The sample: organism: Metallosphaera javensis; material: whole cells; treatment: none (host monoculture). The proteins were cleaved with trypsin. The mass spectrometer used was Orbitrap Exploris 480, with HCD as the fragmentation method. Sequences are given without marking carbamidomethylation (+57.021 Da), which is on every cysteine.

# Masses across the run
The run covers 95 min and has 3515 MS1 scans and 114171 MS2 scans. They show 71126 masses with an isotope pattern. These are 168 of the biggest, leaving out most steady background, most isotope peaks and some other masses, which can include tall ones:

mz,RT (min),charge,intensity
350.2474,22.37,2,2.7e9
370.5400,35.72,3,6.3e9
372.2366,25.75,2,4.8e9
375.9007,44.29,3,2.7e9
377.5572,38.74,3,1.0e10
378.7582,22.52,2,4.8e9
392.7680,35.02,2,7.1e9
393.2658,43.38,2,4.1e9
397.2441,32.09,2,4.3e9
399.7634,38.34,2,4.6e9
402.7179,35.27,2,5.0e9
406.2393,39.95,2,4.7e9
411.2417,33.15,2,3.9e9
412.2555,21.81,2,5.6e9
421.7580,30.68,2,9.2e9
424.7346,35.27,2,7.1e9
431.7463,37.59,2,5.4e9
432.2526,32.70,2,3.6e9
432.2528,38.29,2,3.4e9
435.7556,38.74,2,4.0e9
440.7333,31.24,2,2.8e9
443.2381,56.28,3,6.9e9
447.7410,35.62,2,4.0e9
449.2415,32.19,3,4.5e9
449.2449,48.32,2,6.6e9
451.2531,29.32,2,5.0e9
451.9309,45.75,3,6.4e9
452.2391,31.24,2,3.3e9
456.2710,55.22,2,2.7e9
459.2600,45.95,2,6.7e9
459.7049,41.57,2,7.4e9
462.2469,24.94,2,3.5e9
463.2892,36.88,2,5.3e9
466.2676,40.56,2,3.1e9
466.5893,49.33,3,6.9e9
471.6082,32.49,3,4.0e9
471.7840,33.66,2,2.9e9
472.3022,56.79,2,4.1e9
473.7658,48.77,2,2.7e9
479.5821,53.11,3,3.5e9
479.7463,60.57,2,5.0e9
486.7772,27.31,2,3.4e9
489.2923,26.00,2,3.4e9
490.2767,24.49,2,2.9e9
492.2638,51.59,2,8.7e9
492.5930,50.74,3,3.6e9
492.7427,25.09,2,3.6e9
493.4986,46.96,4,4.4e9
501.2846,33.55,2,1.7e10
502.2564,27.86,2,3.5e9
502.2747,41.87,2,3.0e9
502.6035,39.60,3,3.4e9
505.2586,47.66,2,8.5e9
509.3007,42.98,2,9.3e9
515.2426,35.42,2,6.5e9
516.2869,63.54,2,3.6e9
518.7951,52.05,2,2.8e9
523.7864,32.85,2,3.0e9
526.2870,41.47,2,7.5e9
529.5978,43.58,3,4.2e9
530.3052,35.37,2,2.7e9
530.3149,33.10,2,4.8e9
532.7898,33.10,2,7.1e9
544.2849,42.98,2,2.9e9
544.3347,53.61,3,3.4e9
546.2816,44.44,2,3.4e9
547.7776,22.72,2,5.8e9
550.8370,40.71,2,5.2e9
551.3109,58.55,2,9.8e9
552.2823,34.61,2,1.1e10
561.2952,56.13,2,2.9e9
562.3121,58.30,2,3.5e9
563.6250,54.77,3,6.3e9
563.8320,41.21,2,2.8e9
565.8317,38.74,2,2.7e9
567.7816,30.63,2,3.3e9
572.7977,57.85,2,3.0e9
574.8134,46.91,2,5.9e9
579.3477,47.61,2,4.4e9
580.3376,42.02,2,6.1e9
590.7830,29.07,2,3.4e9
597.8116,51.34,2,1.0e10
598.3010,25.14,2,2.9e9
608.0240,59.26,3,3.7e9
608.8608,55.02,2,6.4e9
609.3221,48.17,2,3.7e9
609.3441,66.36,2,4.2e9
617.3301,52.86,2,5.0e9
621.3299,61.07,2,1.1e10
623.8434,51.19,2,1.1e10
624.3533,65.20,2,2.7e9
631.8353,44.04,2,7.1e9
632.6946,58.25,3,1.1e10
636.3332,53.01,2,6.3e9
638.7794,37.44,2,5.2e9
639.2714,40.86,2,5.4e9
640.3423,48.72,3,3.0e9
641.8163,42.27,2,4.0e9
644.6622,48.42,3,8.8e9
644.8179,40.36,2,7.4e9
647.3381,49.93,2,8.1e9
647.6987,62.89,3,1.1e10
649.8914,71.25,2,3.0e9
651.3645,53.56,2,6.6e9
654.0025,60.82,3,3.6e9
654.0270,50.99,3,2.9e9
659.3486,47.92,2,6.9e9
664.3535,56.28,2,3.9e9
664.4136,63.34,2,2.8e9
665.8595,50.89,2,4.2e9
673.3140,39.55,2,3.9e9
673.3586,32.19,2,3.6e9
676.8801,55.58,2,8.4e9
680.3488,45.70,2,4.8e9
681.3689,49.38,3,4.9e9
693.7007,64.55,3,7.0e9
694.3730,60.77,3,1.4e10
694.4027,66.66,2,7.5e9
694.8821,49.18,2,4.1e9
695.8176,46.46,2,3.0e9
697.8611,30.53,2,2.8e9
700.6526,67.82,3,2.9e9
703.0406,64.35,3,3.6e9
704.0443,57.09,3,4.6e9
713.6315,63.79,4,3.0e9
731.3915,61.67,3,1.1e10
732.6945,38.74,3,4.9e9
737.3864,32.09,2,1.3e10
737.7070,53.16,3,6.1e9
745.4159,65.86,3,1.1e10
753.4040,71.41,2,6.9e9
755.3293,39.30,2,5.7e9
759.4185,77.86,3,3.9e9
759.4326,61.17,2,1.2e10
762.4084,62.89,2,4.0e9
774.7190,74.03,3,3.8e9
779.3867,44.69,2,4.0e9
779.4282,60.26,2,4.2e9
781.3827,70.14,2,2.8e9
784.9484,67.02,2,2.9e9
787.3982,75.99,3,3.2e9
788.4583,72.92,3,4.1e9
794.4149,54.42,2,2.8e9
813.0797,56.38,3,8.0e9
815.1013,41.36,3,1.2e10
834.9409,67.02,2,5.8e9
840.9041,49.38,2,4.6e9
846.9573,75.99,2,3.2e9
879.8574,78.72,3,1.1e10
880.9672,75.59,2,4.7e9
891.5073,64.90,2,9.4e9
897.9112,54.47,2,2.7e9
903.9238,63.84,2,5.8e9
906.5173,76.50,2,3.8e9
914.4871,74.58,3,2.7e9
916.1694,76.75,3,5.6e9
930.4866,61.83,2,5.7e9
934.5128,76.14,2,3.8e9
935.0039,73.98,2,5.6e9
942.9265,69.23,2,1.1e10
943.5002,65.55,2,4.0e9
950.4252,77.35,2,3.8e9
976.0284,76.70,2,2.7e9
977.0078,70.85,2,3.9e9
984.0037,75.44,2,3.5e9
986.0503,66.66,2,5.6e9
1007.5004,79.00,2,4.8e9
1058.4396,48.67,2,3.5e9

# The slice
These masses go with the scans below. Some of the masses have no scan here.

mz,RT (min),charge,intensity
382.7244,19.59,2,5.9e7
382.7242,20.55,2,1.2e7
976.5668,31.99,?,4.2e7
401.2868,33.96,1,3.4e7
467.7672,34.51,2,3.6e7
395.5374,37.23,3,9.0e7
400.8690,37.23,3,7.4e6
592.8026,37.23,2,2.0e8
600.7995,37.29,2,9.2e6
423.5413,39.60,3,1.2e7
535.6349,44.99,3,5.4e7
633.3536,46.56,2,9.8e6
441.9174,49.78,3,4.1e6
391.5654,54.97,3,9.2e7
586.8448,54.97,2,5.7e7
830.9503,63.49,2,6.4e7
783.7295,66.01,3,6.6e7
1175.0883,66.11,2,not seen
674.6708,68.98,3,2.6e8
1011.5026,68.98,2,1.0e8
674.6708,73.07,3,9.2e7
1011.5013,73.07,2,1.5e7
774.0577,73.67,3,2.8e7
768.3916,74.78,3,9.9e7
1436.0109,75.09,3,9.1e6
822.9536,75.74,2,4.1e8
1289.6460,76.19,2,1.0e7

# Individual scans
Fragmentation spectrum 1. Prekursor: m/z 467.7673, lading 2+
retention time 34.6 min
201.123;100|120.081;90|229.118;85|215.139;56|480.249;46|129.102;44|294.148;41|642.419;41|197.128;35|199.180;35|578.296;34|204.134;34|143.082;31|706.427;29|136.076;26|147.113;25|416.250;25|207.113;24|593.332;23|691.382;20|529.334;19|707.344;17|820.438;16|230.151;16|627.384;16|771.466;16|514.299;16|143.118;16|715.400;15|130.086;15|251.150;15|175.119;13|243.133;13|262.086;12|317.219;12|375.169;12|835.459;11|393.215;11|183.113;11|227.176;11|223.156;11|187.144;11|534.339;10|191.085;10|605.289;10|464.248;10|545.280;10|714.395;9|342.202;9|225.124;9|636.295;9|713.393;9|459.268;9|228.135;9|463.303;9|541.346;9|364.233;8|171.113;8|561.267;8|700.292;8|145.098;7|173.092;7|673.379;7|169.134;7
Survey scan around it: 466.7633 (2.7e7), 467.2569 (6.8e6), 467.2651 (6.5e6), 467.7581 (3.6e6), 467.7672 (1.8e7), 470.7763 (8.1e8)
Ranked matches: {"VELISVM[+15.9949]K": "99%"}
Assigned peaks:
147.113: y1+
294.148: y2+
393.215: y3+
480.249: y4+
593.332: y5+
835.459: y7+
229.118: b2+
342.202: b3+
129.102: y1-H2O+
130.086: y1-NH3+
230.151: y2-CH4SO+
416.250: y4-CH4SO+
529.334: y5-CH4SO+
642.419: y6-CH4SO+
771.466: y7-CH4SO+
201.123: a2+
Probable co-eluting peptide: HILVAFDGSENAK, charge 3, m/z 467.58; its peaks: b2+ 251.150, b3+ 364.233, b4+ 463.303, b5+ 534.339, y6+ 605.289

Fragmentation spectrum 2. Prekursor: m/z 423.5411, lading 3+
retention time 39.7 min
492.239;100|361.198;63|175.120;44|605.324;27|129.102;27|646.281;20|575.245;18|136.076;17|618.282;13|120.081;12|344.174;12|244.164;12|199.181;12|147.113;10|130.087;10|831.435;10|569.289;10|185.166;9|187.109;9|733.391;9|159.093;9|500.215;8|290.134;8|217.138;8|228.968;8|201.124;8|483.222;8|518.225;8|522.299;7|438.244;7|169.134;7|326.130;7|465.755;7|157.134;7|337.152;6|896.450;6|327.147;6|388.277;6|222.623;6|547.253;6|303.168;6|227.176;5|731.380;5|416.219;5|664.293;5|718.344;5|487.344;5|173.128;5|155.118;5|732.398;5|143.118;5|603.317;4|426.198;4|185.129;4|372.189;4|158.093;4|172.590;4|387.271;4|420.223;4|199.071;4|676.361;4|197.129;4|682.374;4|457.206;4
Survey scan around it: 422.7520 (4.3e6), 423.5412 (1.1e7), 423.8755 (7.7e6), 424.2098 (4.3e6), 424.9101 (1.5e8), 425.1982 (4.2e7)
Ranked matches: unknown

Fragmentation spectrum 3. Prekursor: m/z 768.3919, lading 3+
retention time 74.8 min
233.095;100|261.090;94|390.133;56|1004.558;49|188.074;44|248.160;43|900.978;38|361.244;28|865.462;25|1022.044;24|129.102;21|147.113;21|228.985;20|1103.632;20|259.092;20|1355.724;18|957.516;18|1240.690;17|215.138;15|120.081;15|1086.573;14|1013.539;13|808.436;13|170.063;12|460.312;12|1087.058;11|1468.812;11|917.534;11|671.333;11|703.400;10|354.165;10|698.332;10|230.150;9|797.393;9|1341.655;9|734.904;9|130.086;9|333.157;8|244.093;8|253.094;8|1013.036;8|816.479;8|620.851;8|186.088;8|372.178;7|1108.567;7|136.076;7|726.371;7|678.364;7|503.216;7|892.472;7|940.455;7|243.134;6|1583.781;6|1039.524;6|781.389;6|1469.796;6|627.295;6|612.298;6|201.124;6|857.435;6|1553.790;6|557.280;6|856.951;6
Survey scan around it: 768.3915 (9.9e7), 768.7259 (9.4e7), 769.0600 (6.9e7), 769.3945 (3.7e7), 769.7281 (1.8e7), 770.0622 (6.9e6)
Ranked matches: {"MEELANFLDHVSTLNEVLTK": "99%"}
Assigned peaks:
147.113: y1+
248.160: y2+
361.244: y3+
460.312: y4+
703.400: y6+
816.479: y7+
917.534: y8+
1004.558: y9+
1103.632: y10+
1240.690: y11+
620.851: y11++
1355.724: y12+
678.364: y12++
1468.812: y13+
734.904: y13++
808.436: y14++
865.462: y15++
900.978: y16++
957.516: y17++
1022.044: y18++
1086.573: y19++
261.090: b2+
390.133: b3+
503.216: b4+
129.102: y1-H2O+
130.086: y1-NH3+
230.150: y2-H2O+
856.951: y15-NH3++
892.472: y16-NH3++
1013.036: y18-H2O++
1013.539: y18-NH3++
233.095: a2+
186.088: AN internal
215.138: TL internal
243.134: EL internal
244.093: NE internal
253.094: DH internal
259.092: EE internal
333.157: ANF internal
354.165: EEL-H2O internal
372.178: EEL internal
120.081: F immonium

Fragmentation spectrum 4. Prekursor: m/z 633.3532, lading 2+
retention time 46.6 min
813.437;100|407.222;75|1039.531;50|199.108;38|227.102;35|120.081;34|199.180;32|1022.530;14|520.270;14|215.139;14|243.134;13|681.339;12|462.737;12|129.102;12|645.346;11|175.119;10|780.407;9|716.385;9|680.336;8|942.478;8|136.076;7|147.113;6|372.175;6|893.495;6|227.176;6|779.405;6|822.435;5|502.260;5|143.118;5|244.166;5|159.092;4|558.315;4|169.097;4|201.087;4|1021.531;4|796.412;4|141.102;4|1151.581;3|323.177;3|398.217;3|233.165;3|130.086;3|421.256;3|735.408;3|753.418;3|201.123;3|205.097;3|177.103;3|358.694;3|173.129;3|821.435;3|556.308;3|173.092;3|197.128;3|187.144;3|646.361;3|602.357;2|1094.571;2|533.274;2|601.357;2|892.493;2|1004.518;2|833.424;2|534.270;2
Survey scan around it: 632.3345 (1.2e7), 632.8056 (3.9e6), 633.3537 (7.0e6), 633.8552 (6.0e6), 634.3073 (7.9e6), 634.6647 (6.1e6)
Ranked matches: {"LIPEPASHFVR": "99%"}
Assigned peaks:
175.119: y1+
421.256: y3+
558.315: y4+
645.346: y5+
323.177: y5++
716.385: y6+
358.694: y6++
813.437: y7+
407.222: y7++
942.478: y8+
1039.531: y9+
520.270: y9++
227.176: b2+
796.412: y7-NH3+
398.217: y7-H2O++
462.737: y8-H2O++
1021.531: y9-H2O+
199.180: a2+
141.102: PA-CO internal
169.097: PA internal
199.108: PE-CO internal
227.102: PE internal
120.081: F immonium

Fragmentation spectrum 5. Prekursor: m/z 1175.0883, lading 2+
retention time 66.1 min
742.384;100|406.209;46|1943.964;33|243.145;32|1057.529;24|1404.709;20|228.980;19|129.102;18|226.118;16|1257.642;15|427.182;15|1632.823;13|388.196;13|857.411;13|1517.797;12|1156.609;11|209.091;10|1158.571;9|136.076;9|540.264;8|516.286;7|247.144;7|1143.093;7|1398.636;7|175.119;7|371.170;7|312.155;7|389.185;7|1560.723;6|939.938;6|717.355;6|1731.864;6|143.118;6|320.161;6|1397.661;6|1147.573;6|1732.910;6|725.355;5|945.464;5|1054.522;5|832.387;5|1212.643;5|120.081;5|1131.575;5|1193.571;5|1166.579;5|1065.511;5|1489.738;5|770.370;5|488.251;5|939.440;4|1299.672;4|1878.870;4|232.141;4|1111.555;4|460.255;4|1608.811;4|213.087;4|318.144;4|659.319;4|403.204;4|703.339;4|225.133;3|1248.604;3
Ranked matches: {"NKYPDVDIFTVSIDPEINNR": "99%"}
Assigned peaks:
175.119: y1+
403.204: y3+
516.286: y4+
742.384: y6+
857.411: y7+
1057.529: y9+
1156.609: y10+
1257.642: y11+
1404.709: y12+
1517.797: y13+
1632.823: y14+
1943.964: y17+
243.145: b2+
406.209: b3+
717.355: b6+
832.387: b7+
945.464: b8+
1193.571: b10+
725.355: y6-NH3+
225.133: b2-H2O+
226.118: b2-NH3+
388.196: b3-H2O+
389.185: b3-NH3+
1166.579: prec-NH3++
213.087: PD internal
312.155: PDV internal
427.182: PDVD internal
540.264: PDVDI internal
120.081: F immonium
136.076: Y immonium

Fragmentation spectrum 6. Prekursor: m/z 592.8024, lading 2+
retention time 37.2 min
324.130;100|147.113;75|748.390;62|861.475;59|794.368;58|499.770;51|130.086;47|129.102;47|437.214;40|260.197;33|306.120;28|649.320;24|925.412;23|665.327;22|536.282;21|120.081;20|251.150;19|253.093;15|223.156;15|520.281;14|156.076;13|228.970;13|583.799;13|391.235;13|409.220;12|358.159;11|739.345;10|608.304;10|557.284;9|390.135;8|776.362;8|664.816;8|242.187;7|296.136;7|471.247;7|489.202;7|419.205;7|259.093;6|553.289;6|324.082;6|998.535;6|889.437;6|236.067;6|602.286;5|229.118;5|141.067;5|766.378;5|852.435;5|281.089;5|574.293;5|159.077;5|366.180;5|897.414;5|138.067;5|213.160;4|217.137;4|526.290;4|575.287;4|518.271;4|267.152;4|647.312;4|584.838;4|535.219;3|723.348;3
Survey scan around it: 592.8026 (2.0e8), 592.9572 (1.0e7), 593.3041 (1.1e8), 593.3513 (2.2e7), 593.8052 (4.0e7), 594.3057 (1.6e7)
Ranked matches: {"ADHLVEEMLK": "99%"}
Assigned peaks:
147.113: y1+
260.197: y2+
391.235: y3+
520.281: y4+
649.320: y5+
748.390: y6+
861.475: y7+
998.535: y8+
499.770: y8++
557.284: y9++
324.130: b3+
437.214: b4+
536.282: b5+
665.327: b6+
794.368: b7+
925.412: b8+
129.102: y1-H2O+
130.086: y1-NH3+
242.187: y2-H2O+
306.120: b3-H2O+
419.205: b4-H2O+
518.271: b5-H2O+
647.312: b6-H2O+
776.362: b7-H2O+
159.077: a2+
296.136: a3+
409.220: a4+
766.378: a7+
897.414: a8+
583.799: prec-H2O++
213.160: LV internal
223.156: HL-CO internal
229.118: VE internal
251.150: HL internal
253.093: DH internal
259.093: EE internal
358.159: VEE internal
366.180: DHL internal
390.135: EEM internal
471.247: LVEE internal
489.202: VEEM internal

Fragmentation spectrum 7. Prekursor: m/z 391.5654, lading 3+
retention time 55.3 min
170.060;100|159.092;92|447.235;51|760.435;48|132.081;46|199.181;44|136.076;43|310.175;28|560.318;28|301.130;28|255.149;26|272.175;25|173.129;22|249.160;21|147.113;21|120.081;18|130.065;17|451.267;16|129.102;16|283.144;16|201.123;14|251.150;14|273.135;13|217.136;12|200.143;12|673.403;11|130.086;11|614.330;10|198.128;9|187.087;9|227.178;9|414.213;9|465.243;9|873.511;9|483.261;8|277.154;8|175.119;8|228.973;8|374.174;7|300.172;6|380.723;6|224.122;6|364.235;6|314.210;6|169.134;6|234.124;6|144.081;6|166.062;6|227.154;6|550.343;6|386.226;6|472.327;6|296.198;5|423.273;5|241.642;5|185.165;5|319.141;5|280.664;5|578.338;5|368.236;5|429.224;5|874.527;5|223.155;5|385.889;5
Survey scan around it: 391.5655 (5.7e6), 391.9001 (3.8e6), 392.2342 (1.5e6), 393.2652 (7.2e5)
Ranked matches: {"WLLSIIHYK": "99%"}
Assigned peaks:
147.113: y1+
310.175: y2+
447.235: y3+
224.122: y3++
560.318: y4+
280.664: y4++
673.403: y5+
760.435: y6+
380.723: y6++
873.511: y7+
300.172: b2+
129.102: y1-H2O+
130.086: y1-NH3+
429.224: y3-H2O+
272.175: a2+
385.889: prec-NH3+++
296.198: LLS-H2O internal
314.210: LLS internal
364.235: IIH internal
414.213: IHY internal
451.267: SIIH internal
136.076: Y immonium
159.092: W immonium
386.226: prec-NH3+++ isotope

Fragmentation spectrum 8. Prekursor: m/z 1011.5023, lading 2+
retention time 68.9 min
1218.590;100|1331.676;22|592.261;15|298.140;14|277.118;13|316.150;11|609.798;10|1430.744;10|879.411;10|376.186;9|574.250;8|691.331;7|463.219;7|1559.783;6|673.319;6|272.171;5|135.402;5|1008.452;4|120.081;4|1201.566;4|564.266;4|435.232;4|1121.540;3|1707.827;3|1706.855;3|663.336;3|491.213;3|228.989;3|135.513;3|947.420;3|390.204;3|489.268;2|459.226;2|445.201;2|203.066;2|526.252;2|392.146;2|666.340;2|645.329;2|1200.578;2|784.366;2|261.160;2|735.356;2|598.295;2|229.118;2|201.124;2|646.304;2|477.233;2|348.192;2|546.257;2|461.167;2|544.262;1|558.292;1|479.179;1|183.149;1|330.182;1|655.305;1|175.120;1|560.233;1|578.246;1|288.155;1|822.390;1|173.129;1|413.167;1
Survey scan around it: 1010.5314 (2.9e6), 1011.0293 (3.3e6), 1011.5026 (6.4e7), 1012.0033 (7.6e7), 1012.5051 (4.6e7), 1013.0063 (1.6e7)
Ranked matches: {"DSIFEVIPLEGSHYYPR": "99%"}
Assigned peaks:
175.120: y1+
272.171: y2+
435.232: y3+
598.295: y4+
735.356: y5+
822.390: y6+
879.411: y7+
1008.452: y8+
1121.540: y9+
1218.590: y10+
609.798: y10++
1331.676: y11+
666.340: y11++
1430.744: y12+
1559.783: y13+
1706.855: y14+
203.066: b2+
316.150: b3+
463.219: b4+
592.261: b5+
691.331: b6+
1200.578: y10-H2O+
1201.566: y10-NH3+
298.140: b3-H2O+
574.250: b5-H2O+
673.319: b6-H2O+
288.155: a3+
564.266: a5+
663.336: a6+
173.129: SI-CO internal
201.124: SI internal
229.118: EV internal
261.160: IF internal
277.118: FE internal
330.182: SIF-H2O internal
348.192: SIF internal
376.186: FEV internal
390.204: IFE internal
477.233: SIFE internal
489.268: IFEV internal
120.081: F immonium

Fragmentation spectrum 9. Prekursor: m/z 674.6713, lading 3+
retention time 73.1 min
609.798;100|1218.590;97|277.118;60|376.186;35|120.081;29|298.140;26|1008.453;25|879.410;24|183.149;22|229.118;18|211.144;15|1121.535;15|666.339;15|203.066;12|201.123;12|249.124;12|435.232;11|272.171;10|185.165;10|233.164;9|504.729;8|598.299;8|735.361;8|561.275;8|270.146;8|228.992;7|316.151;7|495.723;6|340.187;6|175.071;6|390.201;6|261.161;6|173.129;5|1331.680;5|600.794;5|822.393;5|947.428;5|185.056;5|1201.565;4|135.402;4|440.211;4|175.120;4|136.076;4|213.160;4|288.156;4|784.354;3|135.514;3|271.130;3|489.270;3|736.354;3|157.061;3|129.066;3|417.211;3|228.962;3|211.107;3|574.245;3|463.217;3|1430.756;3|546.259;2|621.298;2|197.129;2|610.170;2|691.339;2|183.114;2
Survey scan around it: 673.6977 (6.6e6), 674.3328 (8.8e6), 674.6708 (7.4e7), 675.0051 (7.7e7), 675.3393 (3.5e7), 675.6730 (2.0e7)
The same neutral mass as scan 8, in a different charge state, but 4 min later. Shared peaks include that scan's y7+, y8+, y9+, y10+, y10++, y11+, y11++ and y12+.
Ranked matches: {"DSIFEVIPLEGSHYYPR": "99%"}
Assigned peaks:
175.120: y1+
272.171: y2+
435.232: y3+
598.299: y4+
735.361: y5+
822.393: y6+
879.410: y7+
440.211: y7++
1008.453: y8+
504.729: y8++
1121.535: y9+
561.275: y9++
1218.590: y10+
609.798: y10++
1331.680: y11+
666.339: y11++
1430.756: y12+
203.066: b2+
316.151: b3+
463.217: b4+
691.339: b6+
495.723: y8-H2O++
1201.565: y10-NH3+
600.794: y10-H2O++
185.056: b2-H2O+
298.140: b3-H2O+
574.245: b5-H2O+
175.071: a2+
288.156: a3+
173.129: SI-CO internal
183.114: SI-H2O internal
183.149: IP-CO internal
185.165: VI-CO internal
201.123: SI internal
211.107: EV-H2O internal
211.144: IP internal
213.160: VI internal
229.118: EV internal
233.164: IF-CO internal
249.124: FE-CO internal
261.161: IF internal
277.118: FE internal
340.187: PLE internal
376.186: FEV internal
390.201: IFE internal
489.270: IFEV internal
621.298: PLEGSH internal
120.081: F immonium
136.076: Y immonium

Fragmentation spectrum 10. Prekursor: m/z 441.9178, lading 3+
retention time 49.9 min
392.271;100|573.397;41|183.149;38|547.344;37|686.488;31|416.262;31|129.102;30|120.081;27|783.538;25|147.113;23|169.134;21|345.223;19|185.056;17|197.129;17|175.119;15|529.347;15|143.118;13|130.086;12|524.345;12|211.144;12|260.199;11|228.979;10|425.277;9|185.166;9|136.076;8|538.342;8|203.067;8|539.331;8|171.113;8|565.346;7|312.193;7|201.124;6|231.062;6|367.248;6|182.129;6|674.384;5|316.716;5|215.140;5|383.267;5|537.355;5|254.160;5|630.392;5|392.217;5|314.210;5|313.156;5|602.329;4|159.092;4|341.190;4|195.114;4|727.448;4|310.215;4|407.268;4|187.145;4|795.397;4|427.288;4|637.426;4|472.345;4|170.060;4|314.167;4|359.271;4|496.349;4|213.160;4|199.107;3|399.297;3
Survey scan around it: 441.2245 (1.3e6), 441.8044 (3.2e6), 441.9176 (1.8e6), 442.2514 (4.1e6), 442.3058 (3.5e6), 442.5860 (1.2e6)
Ranked matches: {"DDPRLPTLAGLR": "99%"}
Assigned peaks:
175.119: y1+
345.223: y3+
416.262: y4+
529.347: y5+
630.392: y6+
727.448: y7+
547.344: y10++
231.062: b2+
795.397: b7+
538.342: y10-H2O++
203.067: a2+

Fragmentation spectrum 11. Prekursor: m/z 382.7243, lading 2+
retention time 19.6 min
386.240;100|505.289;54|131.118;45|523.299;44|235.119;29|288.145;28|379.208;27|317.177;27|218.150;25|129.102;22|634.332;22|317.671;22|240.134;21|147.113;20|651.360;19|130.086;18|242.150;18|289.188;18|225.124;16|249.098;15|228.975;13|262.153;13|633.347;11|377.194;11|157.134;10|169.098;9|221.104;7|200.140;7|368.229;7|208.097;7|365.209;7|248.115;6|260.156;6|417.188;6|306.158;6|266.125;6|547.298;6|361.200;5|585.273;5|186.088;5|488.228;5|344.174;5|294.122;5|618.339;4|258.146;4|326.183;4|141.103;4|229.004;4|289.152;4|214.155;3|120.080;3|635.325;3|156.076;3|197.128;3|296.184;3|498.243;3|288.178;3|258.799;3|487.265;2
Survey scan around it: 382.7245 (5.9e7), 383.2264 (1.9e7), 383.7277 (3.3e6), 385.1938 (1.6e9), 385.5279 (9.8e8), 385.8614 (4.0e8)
Ranked matches: {"LQHPAAK": "50%", "IQHPAAK": "50%"}
These differ only by I and L, which have the same mass.
Assigned peaks (first sequence):
147.113: y1+
218.150: y2+
289.188: y3+
386.240: y4+
523.299: y5+
262.153: y5++
651.360: y6+
326.183: y6++
242.150: b2+
379.208: b3+
547.298: b5+
618.339: b6+
129.102: y1-H2O+
130.086: y1-NH3+
200.140: y2-H2O+
368.229: y4-H2O+
634.332: y6-NH3+
317.671: y6-NH3++
225.124: b2-NH3+
361.200: b3-H2O+
214.155: a2+
141.103: PA-CO internal
169.098: PA internal
235.119: HP internal
240.134: PAA internal
266.125: QH internal
306.158: HPA internal
377.194: HPAA internal

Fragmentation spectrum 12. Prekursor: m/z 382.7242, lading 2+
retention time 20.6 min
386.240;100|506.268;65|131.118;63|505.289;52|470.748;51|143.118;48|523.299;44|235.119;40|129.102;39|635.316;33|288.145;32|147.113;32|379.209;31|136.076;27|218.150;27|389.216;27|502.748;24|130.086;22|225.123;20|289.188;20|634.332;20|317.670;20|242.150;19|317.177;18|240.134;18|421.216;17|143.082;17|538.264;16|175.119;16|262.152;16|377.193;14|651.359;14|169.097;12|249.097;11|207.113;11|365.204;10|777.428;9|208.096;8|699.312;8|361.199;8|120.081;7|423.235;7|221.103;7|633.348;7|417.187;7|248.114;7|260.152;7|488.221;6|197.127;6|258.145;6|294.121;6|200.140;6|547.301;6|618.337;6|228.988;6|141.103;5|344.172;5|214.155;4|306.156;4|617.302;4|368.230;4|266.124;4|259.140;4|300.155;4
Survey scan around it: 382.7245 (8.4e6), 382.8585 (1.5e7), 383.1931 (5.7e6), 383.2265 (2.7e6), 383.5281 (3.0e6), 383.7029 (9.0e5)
Ranked matches: {"LQHPAAK": "50%", "IQHPAAK": "50%"}
These differ only by I and L, which have the same mass.
Assigned peaks (first sequence):
147.113: y1+
218.150: y2+
289.188: y3+
386.240: y4+
523.299: y5+
262.152: y5++
651.359: y6+
242.150: b2+
379.209: b3+
547.301: b5+
618.337: b6+
129.102: y1-H2O+
130.086: y1-NH3+
200.140: y2-H2O+
368.230: y4-H2O+
506.268: y5-NH3+
634.332: y6-NH3+
317.670: y6-NH3++
225.123: b2-NH3+
361.199: b3-H2O+
214.155: a2+
240.134: PAA internal
306.156: HPA internal
377.193: HPAA internal

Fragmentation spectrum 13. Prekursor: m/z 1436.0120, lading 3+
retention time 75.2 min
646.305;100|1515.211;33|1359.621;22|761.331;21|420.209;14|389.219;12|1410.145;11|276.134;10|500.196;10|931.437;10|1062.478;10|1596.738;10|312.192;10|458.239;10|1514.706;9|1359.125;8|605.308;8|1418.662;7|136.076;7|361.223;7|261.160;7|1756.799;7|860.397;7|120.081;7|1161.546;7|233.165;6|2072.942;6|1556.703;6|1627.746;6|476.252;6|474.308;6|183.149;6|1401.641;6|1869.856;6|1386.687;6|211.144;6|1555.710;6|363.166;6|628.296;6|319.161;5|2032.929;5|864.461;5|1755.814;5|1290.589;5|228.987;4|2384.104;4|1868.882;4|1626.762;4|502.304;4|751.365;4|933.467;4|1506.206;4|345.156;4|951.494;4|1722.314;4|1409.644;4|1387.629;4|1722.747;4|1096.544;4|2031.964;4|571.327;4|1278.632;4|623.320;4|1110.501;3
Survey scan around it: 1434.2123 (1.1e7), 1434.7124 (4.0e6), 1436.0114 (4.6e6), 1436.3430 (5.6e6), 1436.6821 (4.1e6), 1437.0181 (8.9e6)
Ranked matches: not identified

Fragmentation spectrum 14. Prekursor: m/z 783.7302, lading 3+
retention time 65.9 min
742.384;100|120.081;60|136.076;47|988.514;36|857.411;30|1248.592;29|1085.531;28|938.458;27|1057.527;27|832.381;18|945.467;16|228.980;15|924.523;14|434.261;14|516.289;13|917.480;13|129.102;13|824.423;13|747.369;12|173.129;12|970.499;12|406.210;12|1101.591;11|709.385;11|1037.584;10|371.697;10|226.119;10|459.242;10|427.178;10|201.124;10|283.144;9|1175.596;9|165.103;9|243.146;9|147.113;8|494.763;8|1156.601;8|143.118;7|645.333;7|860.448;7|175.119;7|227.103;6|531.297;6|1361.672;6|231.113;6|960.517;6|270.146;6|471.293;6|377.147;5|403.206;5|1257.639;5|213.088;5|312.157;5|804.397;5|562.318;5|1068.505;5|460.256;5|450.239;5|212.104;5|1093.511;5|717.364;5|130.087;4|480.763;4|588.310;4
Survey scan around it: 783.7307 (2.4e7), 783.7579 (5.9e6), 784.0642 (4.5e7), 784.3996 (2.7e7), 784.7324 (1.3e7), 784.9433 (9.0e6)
Same neutral mass as scan 5, in a different charge state and at about the same time. Shared peaks include that scan's y1+, y3+, y4+, y6+, y7+, y9+, y10+ and y11+.
Ranked matches: {"NKYPDVDIFTVSIDPEINNR": "99%"}
Assigned peaks:
175.119: y1+
403.206: y3+
516.289: y4+
645.333: y5+
742.384: y6+
371.697: y6++
857.411: y7+
970.499: y8+
1057.527: y9+
1156.601: y10+
1257.639: y11+
243.146: b2+
406.210: b3+
717.364: b6+
832.381: b7+
945.467: b8+
804.397: b14++
226.119: b2-NH3+
1361.672: b12-H2O+
917.480: a8+
173.129: TV-CO internal
201.124: TV internal
213.088: PD internal
227.103: PE internal
312.157: PDV internal
120.081: F immonium
136.076: Y immonium

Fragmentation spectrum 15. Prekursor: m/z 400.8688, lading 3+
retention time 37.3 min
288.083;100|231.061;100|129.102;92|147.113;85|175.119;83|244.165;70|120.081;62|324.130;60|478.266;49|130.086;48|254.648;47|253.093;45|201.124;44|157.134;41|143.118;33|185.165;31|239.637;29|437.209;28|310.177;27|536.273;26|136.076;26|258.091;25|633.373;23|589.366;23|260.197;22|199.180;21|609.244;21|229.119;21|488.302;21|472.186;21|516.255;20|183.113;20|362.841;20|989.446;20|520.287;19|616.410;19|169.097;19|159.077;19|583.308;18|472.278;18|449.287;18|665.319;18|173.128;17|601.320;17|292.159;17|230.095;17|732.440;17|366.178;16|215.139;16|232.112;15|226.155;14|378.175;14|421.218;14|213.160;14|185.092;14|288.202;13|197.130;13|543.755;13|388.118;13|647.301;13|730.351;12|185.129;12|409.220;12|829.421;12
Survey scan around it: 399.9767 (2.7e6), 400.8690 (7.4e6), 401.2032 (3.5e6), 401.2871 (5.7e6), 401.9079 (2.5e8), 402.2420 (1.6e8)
Against scan 6, this peptide measures about 15.99 Da heavier. Shared peaks include scan 6's b3+, b4+, b5+, b6+, y1+ and y2+.
Ranked matches: {"ADHLVEEM[+15.9949]LK": "99%"}
Assigned peaks:
147.113: y1+
260.197: y2+
324.130: b3+
437.209: b4+
536.273: b5+
665.319: b6+
129.102: y1-H2O+
130.086: y1-NH3+
601.320: y5-CH4SO+
647.301: y5-H2O+
159.077: a2+
409.220: a4+

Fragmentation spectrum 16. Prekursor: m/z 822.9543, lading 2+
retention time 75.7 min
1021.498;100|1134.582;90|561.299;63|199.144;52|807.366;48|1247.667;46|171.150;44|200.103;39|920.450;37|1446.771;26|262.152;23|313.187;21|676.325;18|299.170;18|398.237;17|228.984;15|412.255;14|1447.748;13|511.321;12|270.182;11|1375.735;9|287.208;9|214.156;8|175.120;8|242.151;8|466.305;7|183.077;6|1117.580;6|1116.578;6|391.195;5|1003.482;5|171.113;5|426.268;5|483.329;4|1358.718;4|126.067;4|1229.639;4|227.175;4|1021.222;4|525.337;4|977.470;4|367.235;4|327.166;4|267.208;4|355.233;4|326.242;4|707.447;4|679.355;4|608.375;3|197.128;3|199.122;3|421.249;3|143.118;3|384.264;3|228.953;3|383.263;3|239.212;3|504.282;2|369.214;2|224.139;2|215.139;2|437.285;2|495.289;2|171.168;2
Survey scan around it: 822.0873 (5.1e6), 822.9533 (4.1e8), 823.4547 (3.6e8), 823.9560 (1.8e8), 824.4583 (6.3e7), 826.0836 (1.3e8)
Ranked matches: {"VVAQLLTLMDGLESR": "99%"}
Assigned peaks:
175.120: y1+
262.152: y2+
391.195: y3+
504.282: y4+
561.299: y5+
676.325: y6+
807.366: y7+
920.450: y8+
1021.498: y9+
1134.582: y10+
1247.667: y11+
1375.735: y12+
1446.771: y13+
199.144: b2+
270.182: b3+
398.237: b4+
511.321: b5+
1003.482: y9-H2O+
1116.578: y10-H2O+
1229.639: y11-H2O+
1358.718: y12-NH3+
679.355: y12-H2O++
707.447: b7-H2O+
171.150: a2+
483.329: a5+
143.118: VA-CO internal
171.113: VA internal
197.128: LT-H2O internal
200.103: AQ internal
214.156: QL-CO internal
215.139: LT internal
227.175: LL internal
242.151: QL internal
299.170: VAQ internal
313.187: AQL internal
355.233: QLL internal
412.255: VAQL internal
426.268: AQLL internal
1117.580: y10-H2O+ isotope

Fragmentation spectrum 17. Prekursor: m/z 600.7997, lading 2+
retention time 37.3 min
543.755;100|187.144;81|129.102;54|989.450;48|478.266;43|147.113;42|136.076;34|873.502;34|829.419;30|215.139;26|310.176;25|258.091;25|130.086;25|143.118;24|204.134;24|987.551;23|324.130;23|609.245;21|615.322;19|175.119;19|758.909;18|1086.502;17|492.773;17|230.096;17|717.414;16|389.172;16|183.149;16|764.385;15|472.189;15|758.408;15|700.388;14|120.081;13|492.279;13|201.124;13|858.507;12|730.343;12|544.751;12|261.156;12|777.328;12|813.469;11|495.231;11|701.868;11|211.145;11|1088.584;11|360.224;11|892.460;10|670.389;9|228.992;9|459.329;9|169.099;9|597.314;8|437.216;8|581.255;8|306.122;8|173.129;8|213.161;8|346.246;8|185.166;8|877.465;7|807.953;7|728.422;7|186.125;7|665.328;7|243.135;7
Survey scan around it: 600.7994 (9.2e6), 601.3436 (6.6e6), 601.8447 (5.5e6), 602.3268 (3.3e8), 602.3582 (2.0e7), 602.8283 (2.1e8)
Same neutral mass as scan 15, at another charge and at about the same time. Recurring here: that scan's b3+, b4+, b6+ and y1+.
Ranked matches: {"ADHLVEEM[+15.9949]LK": "90%"}
Assigned peaks:
147.113: y1+
764.385: y6+
877.465: y7+
324.130: b3+
437.216: b4+
665.328: b6+
129.102: y1-H2O+
130.086: y1-NH3+
700.388: y6-CH4SO+
813.469: y7-CH4SO+
306.122: b3-H2O+

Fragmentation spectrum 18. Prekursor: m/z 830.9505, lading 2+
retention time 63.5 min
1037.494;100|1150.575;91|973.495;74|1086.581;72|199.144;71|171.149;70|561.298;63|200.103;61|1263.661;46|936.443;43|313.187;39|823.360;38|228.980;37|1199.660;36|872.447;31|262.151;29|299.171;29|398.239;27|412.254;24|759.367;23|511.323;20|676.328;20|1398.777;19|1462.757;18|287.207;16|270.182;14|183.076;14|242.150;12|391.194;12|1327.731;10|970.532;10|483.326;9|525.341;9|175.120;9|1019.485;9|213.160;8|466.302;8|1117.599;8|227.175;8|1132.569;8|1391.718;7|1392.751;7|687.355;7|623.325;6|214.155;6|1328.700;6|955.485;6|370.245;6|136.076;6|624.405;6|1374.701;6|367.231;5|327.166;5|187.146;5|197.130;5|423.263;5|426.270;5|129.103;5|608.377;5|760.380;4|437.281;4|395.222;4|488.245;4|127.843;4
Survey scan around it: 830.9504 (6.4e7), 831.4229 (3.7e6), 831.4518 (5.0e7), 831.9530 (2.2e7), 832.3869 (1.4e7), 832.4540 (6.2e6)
Against scan 16, this peptide measures about 15.99 Da heavier. The peaks in common include scan 16's b3+, b4+, b5+, y1+, y2+, y3+, y5+ and y6+. Shifted by that mass: scan 16's y7+ to 823.360, y8+ to 936.443, y9+ to 1037.494, y10+ to 1150.575, y11+ to 1263.661.
Ranked matches: {"VVAQLLTLM[+15.9949]DGLESR": "99%"}
Assigned peaks:
175.120: y1+
262.151: y2+
391.194: y3+
561.298: y5+
676.328: y6+
823.360: y7+
936.443: y8+
1037.494: y9+
1150.575: y10+
1263.661: y11+
1391.718: y12+
1462.757: y13+
199.144: b2+
270.182: b3+
398.239: b4+
511.323: b5+
624.405: b6+
759.367: y7-CH4SO+
872.447: y8-CH4SO+
973.495: y9-CH4SO+
1019.485: y9-H2O+
1086.581: y10-CH4SO+
1132.569: y10-H2O+
1199.660: y11-CH4SO+
623.325: y11-H2O++
1374.701: y12-NH3+
687.355: y12-H2O++
171.149: a2+
370.245: a4+
483.326: a5+
200.103: AQ internal
214.155: QL-CO internal
227.175: LL internal
242.150: QL internal
299.171: VAQ internal
313.187: AQL internal
412.254: VAQL internal
426.270: AQLL internal

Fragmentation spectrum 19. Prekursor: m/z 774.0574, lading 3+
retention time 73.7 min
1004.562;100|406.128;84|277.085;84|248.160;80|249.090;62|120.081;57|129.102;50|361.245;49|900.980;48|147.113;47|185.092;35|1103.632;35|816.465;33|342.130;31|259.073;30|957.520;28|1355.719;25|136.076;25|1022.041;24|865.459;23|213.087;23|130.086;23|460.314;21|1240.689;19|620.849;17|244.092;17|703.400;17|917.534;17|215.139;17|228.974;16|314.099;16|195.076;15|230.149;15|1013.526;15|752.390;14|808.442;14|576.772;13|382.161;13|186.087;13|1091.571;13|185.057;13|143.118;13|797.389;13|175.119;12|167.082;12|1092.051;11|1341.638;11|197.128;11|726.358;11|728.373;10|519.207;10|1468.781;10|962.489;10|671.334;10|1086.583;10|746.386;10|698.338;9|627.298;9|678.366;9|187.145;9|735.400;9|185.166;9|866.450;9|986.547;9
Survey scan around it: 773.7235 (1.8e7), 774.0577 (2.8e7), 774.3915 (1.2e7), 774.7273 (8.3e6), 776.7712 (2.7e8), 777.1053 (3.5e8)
Ranked matches: {"M[+15.9949]EELANFLDHVSTLNEVLTK with an M+1 precursor": "99%"}
Assigned peaks:
147.113: y1+
248.160: y2+
361.245: y3+
460.314: y4+
703.400: y6+
917.534: y8+
1004.562: y9+
1103.632: y10+
1240.689: y11+
620.849: y11++
1355.719: y12+
678.366: y12++
808.442: y14++
865.459: y15++
900.980: y16++
957.520: y17++
1022.041: y18++
277.085: b2+
406.128: b3+
519.207: b4+
129.102: y1-H2O+
130.086: y1-NH3+
230.149: y2-H2O+
986.547: y9-H2O+
1013.526: y18-NH3++
213.087: b2-CH4SO+
259.073: b2-H2O+
342.130: b3-CH4SO+
249.090: a2+
752.390: prec-CH4SO+++
186.087: AN internal
187.145: TL-CO internal
197.128: TL-H2O internal
215.139: TL internal
244.092: NE internal
120.081: F immonium

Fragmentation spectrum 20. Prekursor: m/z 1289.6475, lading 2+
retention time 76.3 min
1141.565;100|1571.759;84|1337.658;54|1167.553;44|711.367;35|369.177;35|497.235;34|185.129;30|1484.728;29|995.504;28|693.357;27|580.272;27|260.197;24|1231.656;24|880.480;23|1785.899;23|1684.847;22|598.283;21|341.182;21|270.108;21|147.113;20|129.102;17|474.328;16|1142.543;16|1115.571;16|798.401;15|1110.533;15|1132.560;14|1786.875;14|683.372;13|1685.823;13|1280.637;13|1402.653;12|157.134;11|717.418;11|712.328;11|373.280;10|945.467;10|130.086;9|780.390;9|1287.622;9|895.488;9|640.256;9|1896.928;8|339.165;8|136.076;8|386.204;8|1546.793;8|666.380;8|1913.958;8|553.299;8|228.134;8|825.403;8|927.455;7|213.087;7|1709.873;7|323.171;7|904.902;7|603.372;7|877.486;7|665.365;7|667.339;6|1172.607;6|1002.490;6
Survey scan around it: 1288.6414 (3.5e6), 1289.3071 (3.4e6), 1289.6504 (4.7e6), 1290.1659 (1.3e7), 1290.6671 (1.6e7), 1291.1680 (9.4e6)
Ranked matches: {"QVQEGDVLYTDVPQEDLEILFK": "85%", "none of these": "15%"}
Assigned peaks:
147.113: y1+
1231.656: y10+
1546.793: y13+
1709.873: y14+
228.134: b2+
129.102: y1-H2O+
130.086: y1-NH3+
1167.553: y20-NH3++
339.165: b3-NH3+
640.256: b6-NH3+
1280.637: prec-H2O++
136.076: Y immonium

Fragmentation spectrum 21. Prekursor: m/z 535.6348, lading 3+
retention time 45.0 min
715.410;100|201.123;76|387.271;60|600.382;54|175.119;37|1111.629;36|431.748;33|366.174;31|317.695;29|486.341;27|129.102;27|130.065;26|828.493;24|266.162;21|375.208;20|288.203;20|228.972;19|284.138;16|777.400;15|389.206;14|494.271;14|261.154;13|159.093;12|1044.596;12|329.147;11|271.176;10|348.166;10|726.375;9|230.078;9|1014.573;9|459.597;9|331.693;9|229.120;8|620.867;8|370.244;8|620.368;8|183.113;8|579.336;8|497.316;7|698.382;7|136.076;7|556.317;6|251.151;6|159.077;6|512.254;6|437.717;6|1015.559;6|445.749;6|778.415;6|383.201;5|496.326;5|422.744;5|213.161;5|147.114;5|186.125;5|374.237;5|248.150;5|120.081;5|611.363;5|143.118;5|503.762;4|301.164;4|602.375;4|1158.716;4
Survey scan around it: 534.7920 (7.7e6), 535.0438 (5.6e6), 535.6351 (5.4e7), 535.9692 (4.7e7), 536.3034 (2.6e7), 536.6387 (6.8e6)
Ranked matches: {"DLHKPWIDNVVIR": "99%"}
Assigned peaks:
175.119: y1+
288.203: y2+
387.271: y3+
486.341: y4+
600.382: y5+
715.410: y6+
828.493: y7+
1014.573: y8+
1111.629: y9+
556.317: y9++
620.368: y10++
459.597: y11+++
229.120: b2+
366.174: b3+
494.271: b4+
777.400: b6+
389.206: b6++
445.749: b7++
271.176: y2-NH3+
370.244: y3-NH3+
698.382: y6-NH3+
611.363: y10-H2O++
348.166: b3-H2O+
201.123: a2+
213.161: VI internal
230.078: DN internal
251.151: LH internal
266.162: HK internal
284.138: PW internal
329.147: DNV internal
512.254: PWID internal
159.093: W immonium
620.867: y10++ isotope

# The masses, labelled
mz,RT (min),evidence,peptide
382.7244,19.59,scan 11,LQHPAAK (I or L uncertain)
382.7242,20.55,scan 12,LQHPAAK (I or L uncertain)
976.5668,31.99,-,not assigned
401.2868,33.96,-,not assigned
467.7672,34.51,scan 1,VELISVM[+15.9949]K
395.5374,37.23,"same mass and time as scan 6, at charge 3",ADHLVEEMLK
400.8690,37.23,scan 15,ADHLVEEM[+15.9949]LK
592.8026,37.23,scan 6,ADHLVEEMLK
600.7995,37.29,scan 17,ADHLVEEM[+15.9949]LK
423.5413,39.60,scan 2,not assigned
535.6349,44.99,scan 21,DLHKPWIDNVVIR
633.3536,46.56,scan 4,LIPEPASHFVR
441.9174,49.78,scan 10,DDPRLPTLAGLR
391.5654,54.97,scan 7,WLLSIIHYK
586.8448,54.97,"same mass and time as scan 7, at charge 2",WLLSIIHYK
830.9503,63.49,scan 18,VVAQLLTLM[+15.9949]DGLESR
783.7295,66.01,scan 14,NKYPDVDIFTVSIDPEINNR
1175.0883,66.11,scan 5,NKYPDVDIFTVSIDPEINNR
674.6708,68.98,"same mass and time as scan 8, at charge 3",DSIFEVIPLEGSHYYPR
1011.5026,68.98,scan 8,DSIFEVIPLEGSHYYPR
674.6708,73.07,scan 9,DSIFEVIPLEGSHYYPR
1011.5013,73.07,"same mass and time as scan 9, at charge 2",DSIFEVIPLEGSHYYPR
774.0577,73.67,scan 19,M[+15.9949]EELANFLDHVSTLNEVLTK with an M+1 precursor
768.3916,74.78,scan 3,MEELANFLDHVSTLNEVLTK
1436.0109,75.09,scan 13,not assigned
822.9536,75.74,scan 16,VVAQLLTLMDGLESR
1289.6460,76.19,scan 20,QVQEGDVLYTDVPQEDLEILFK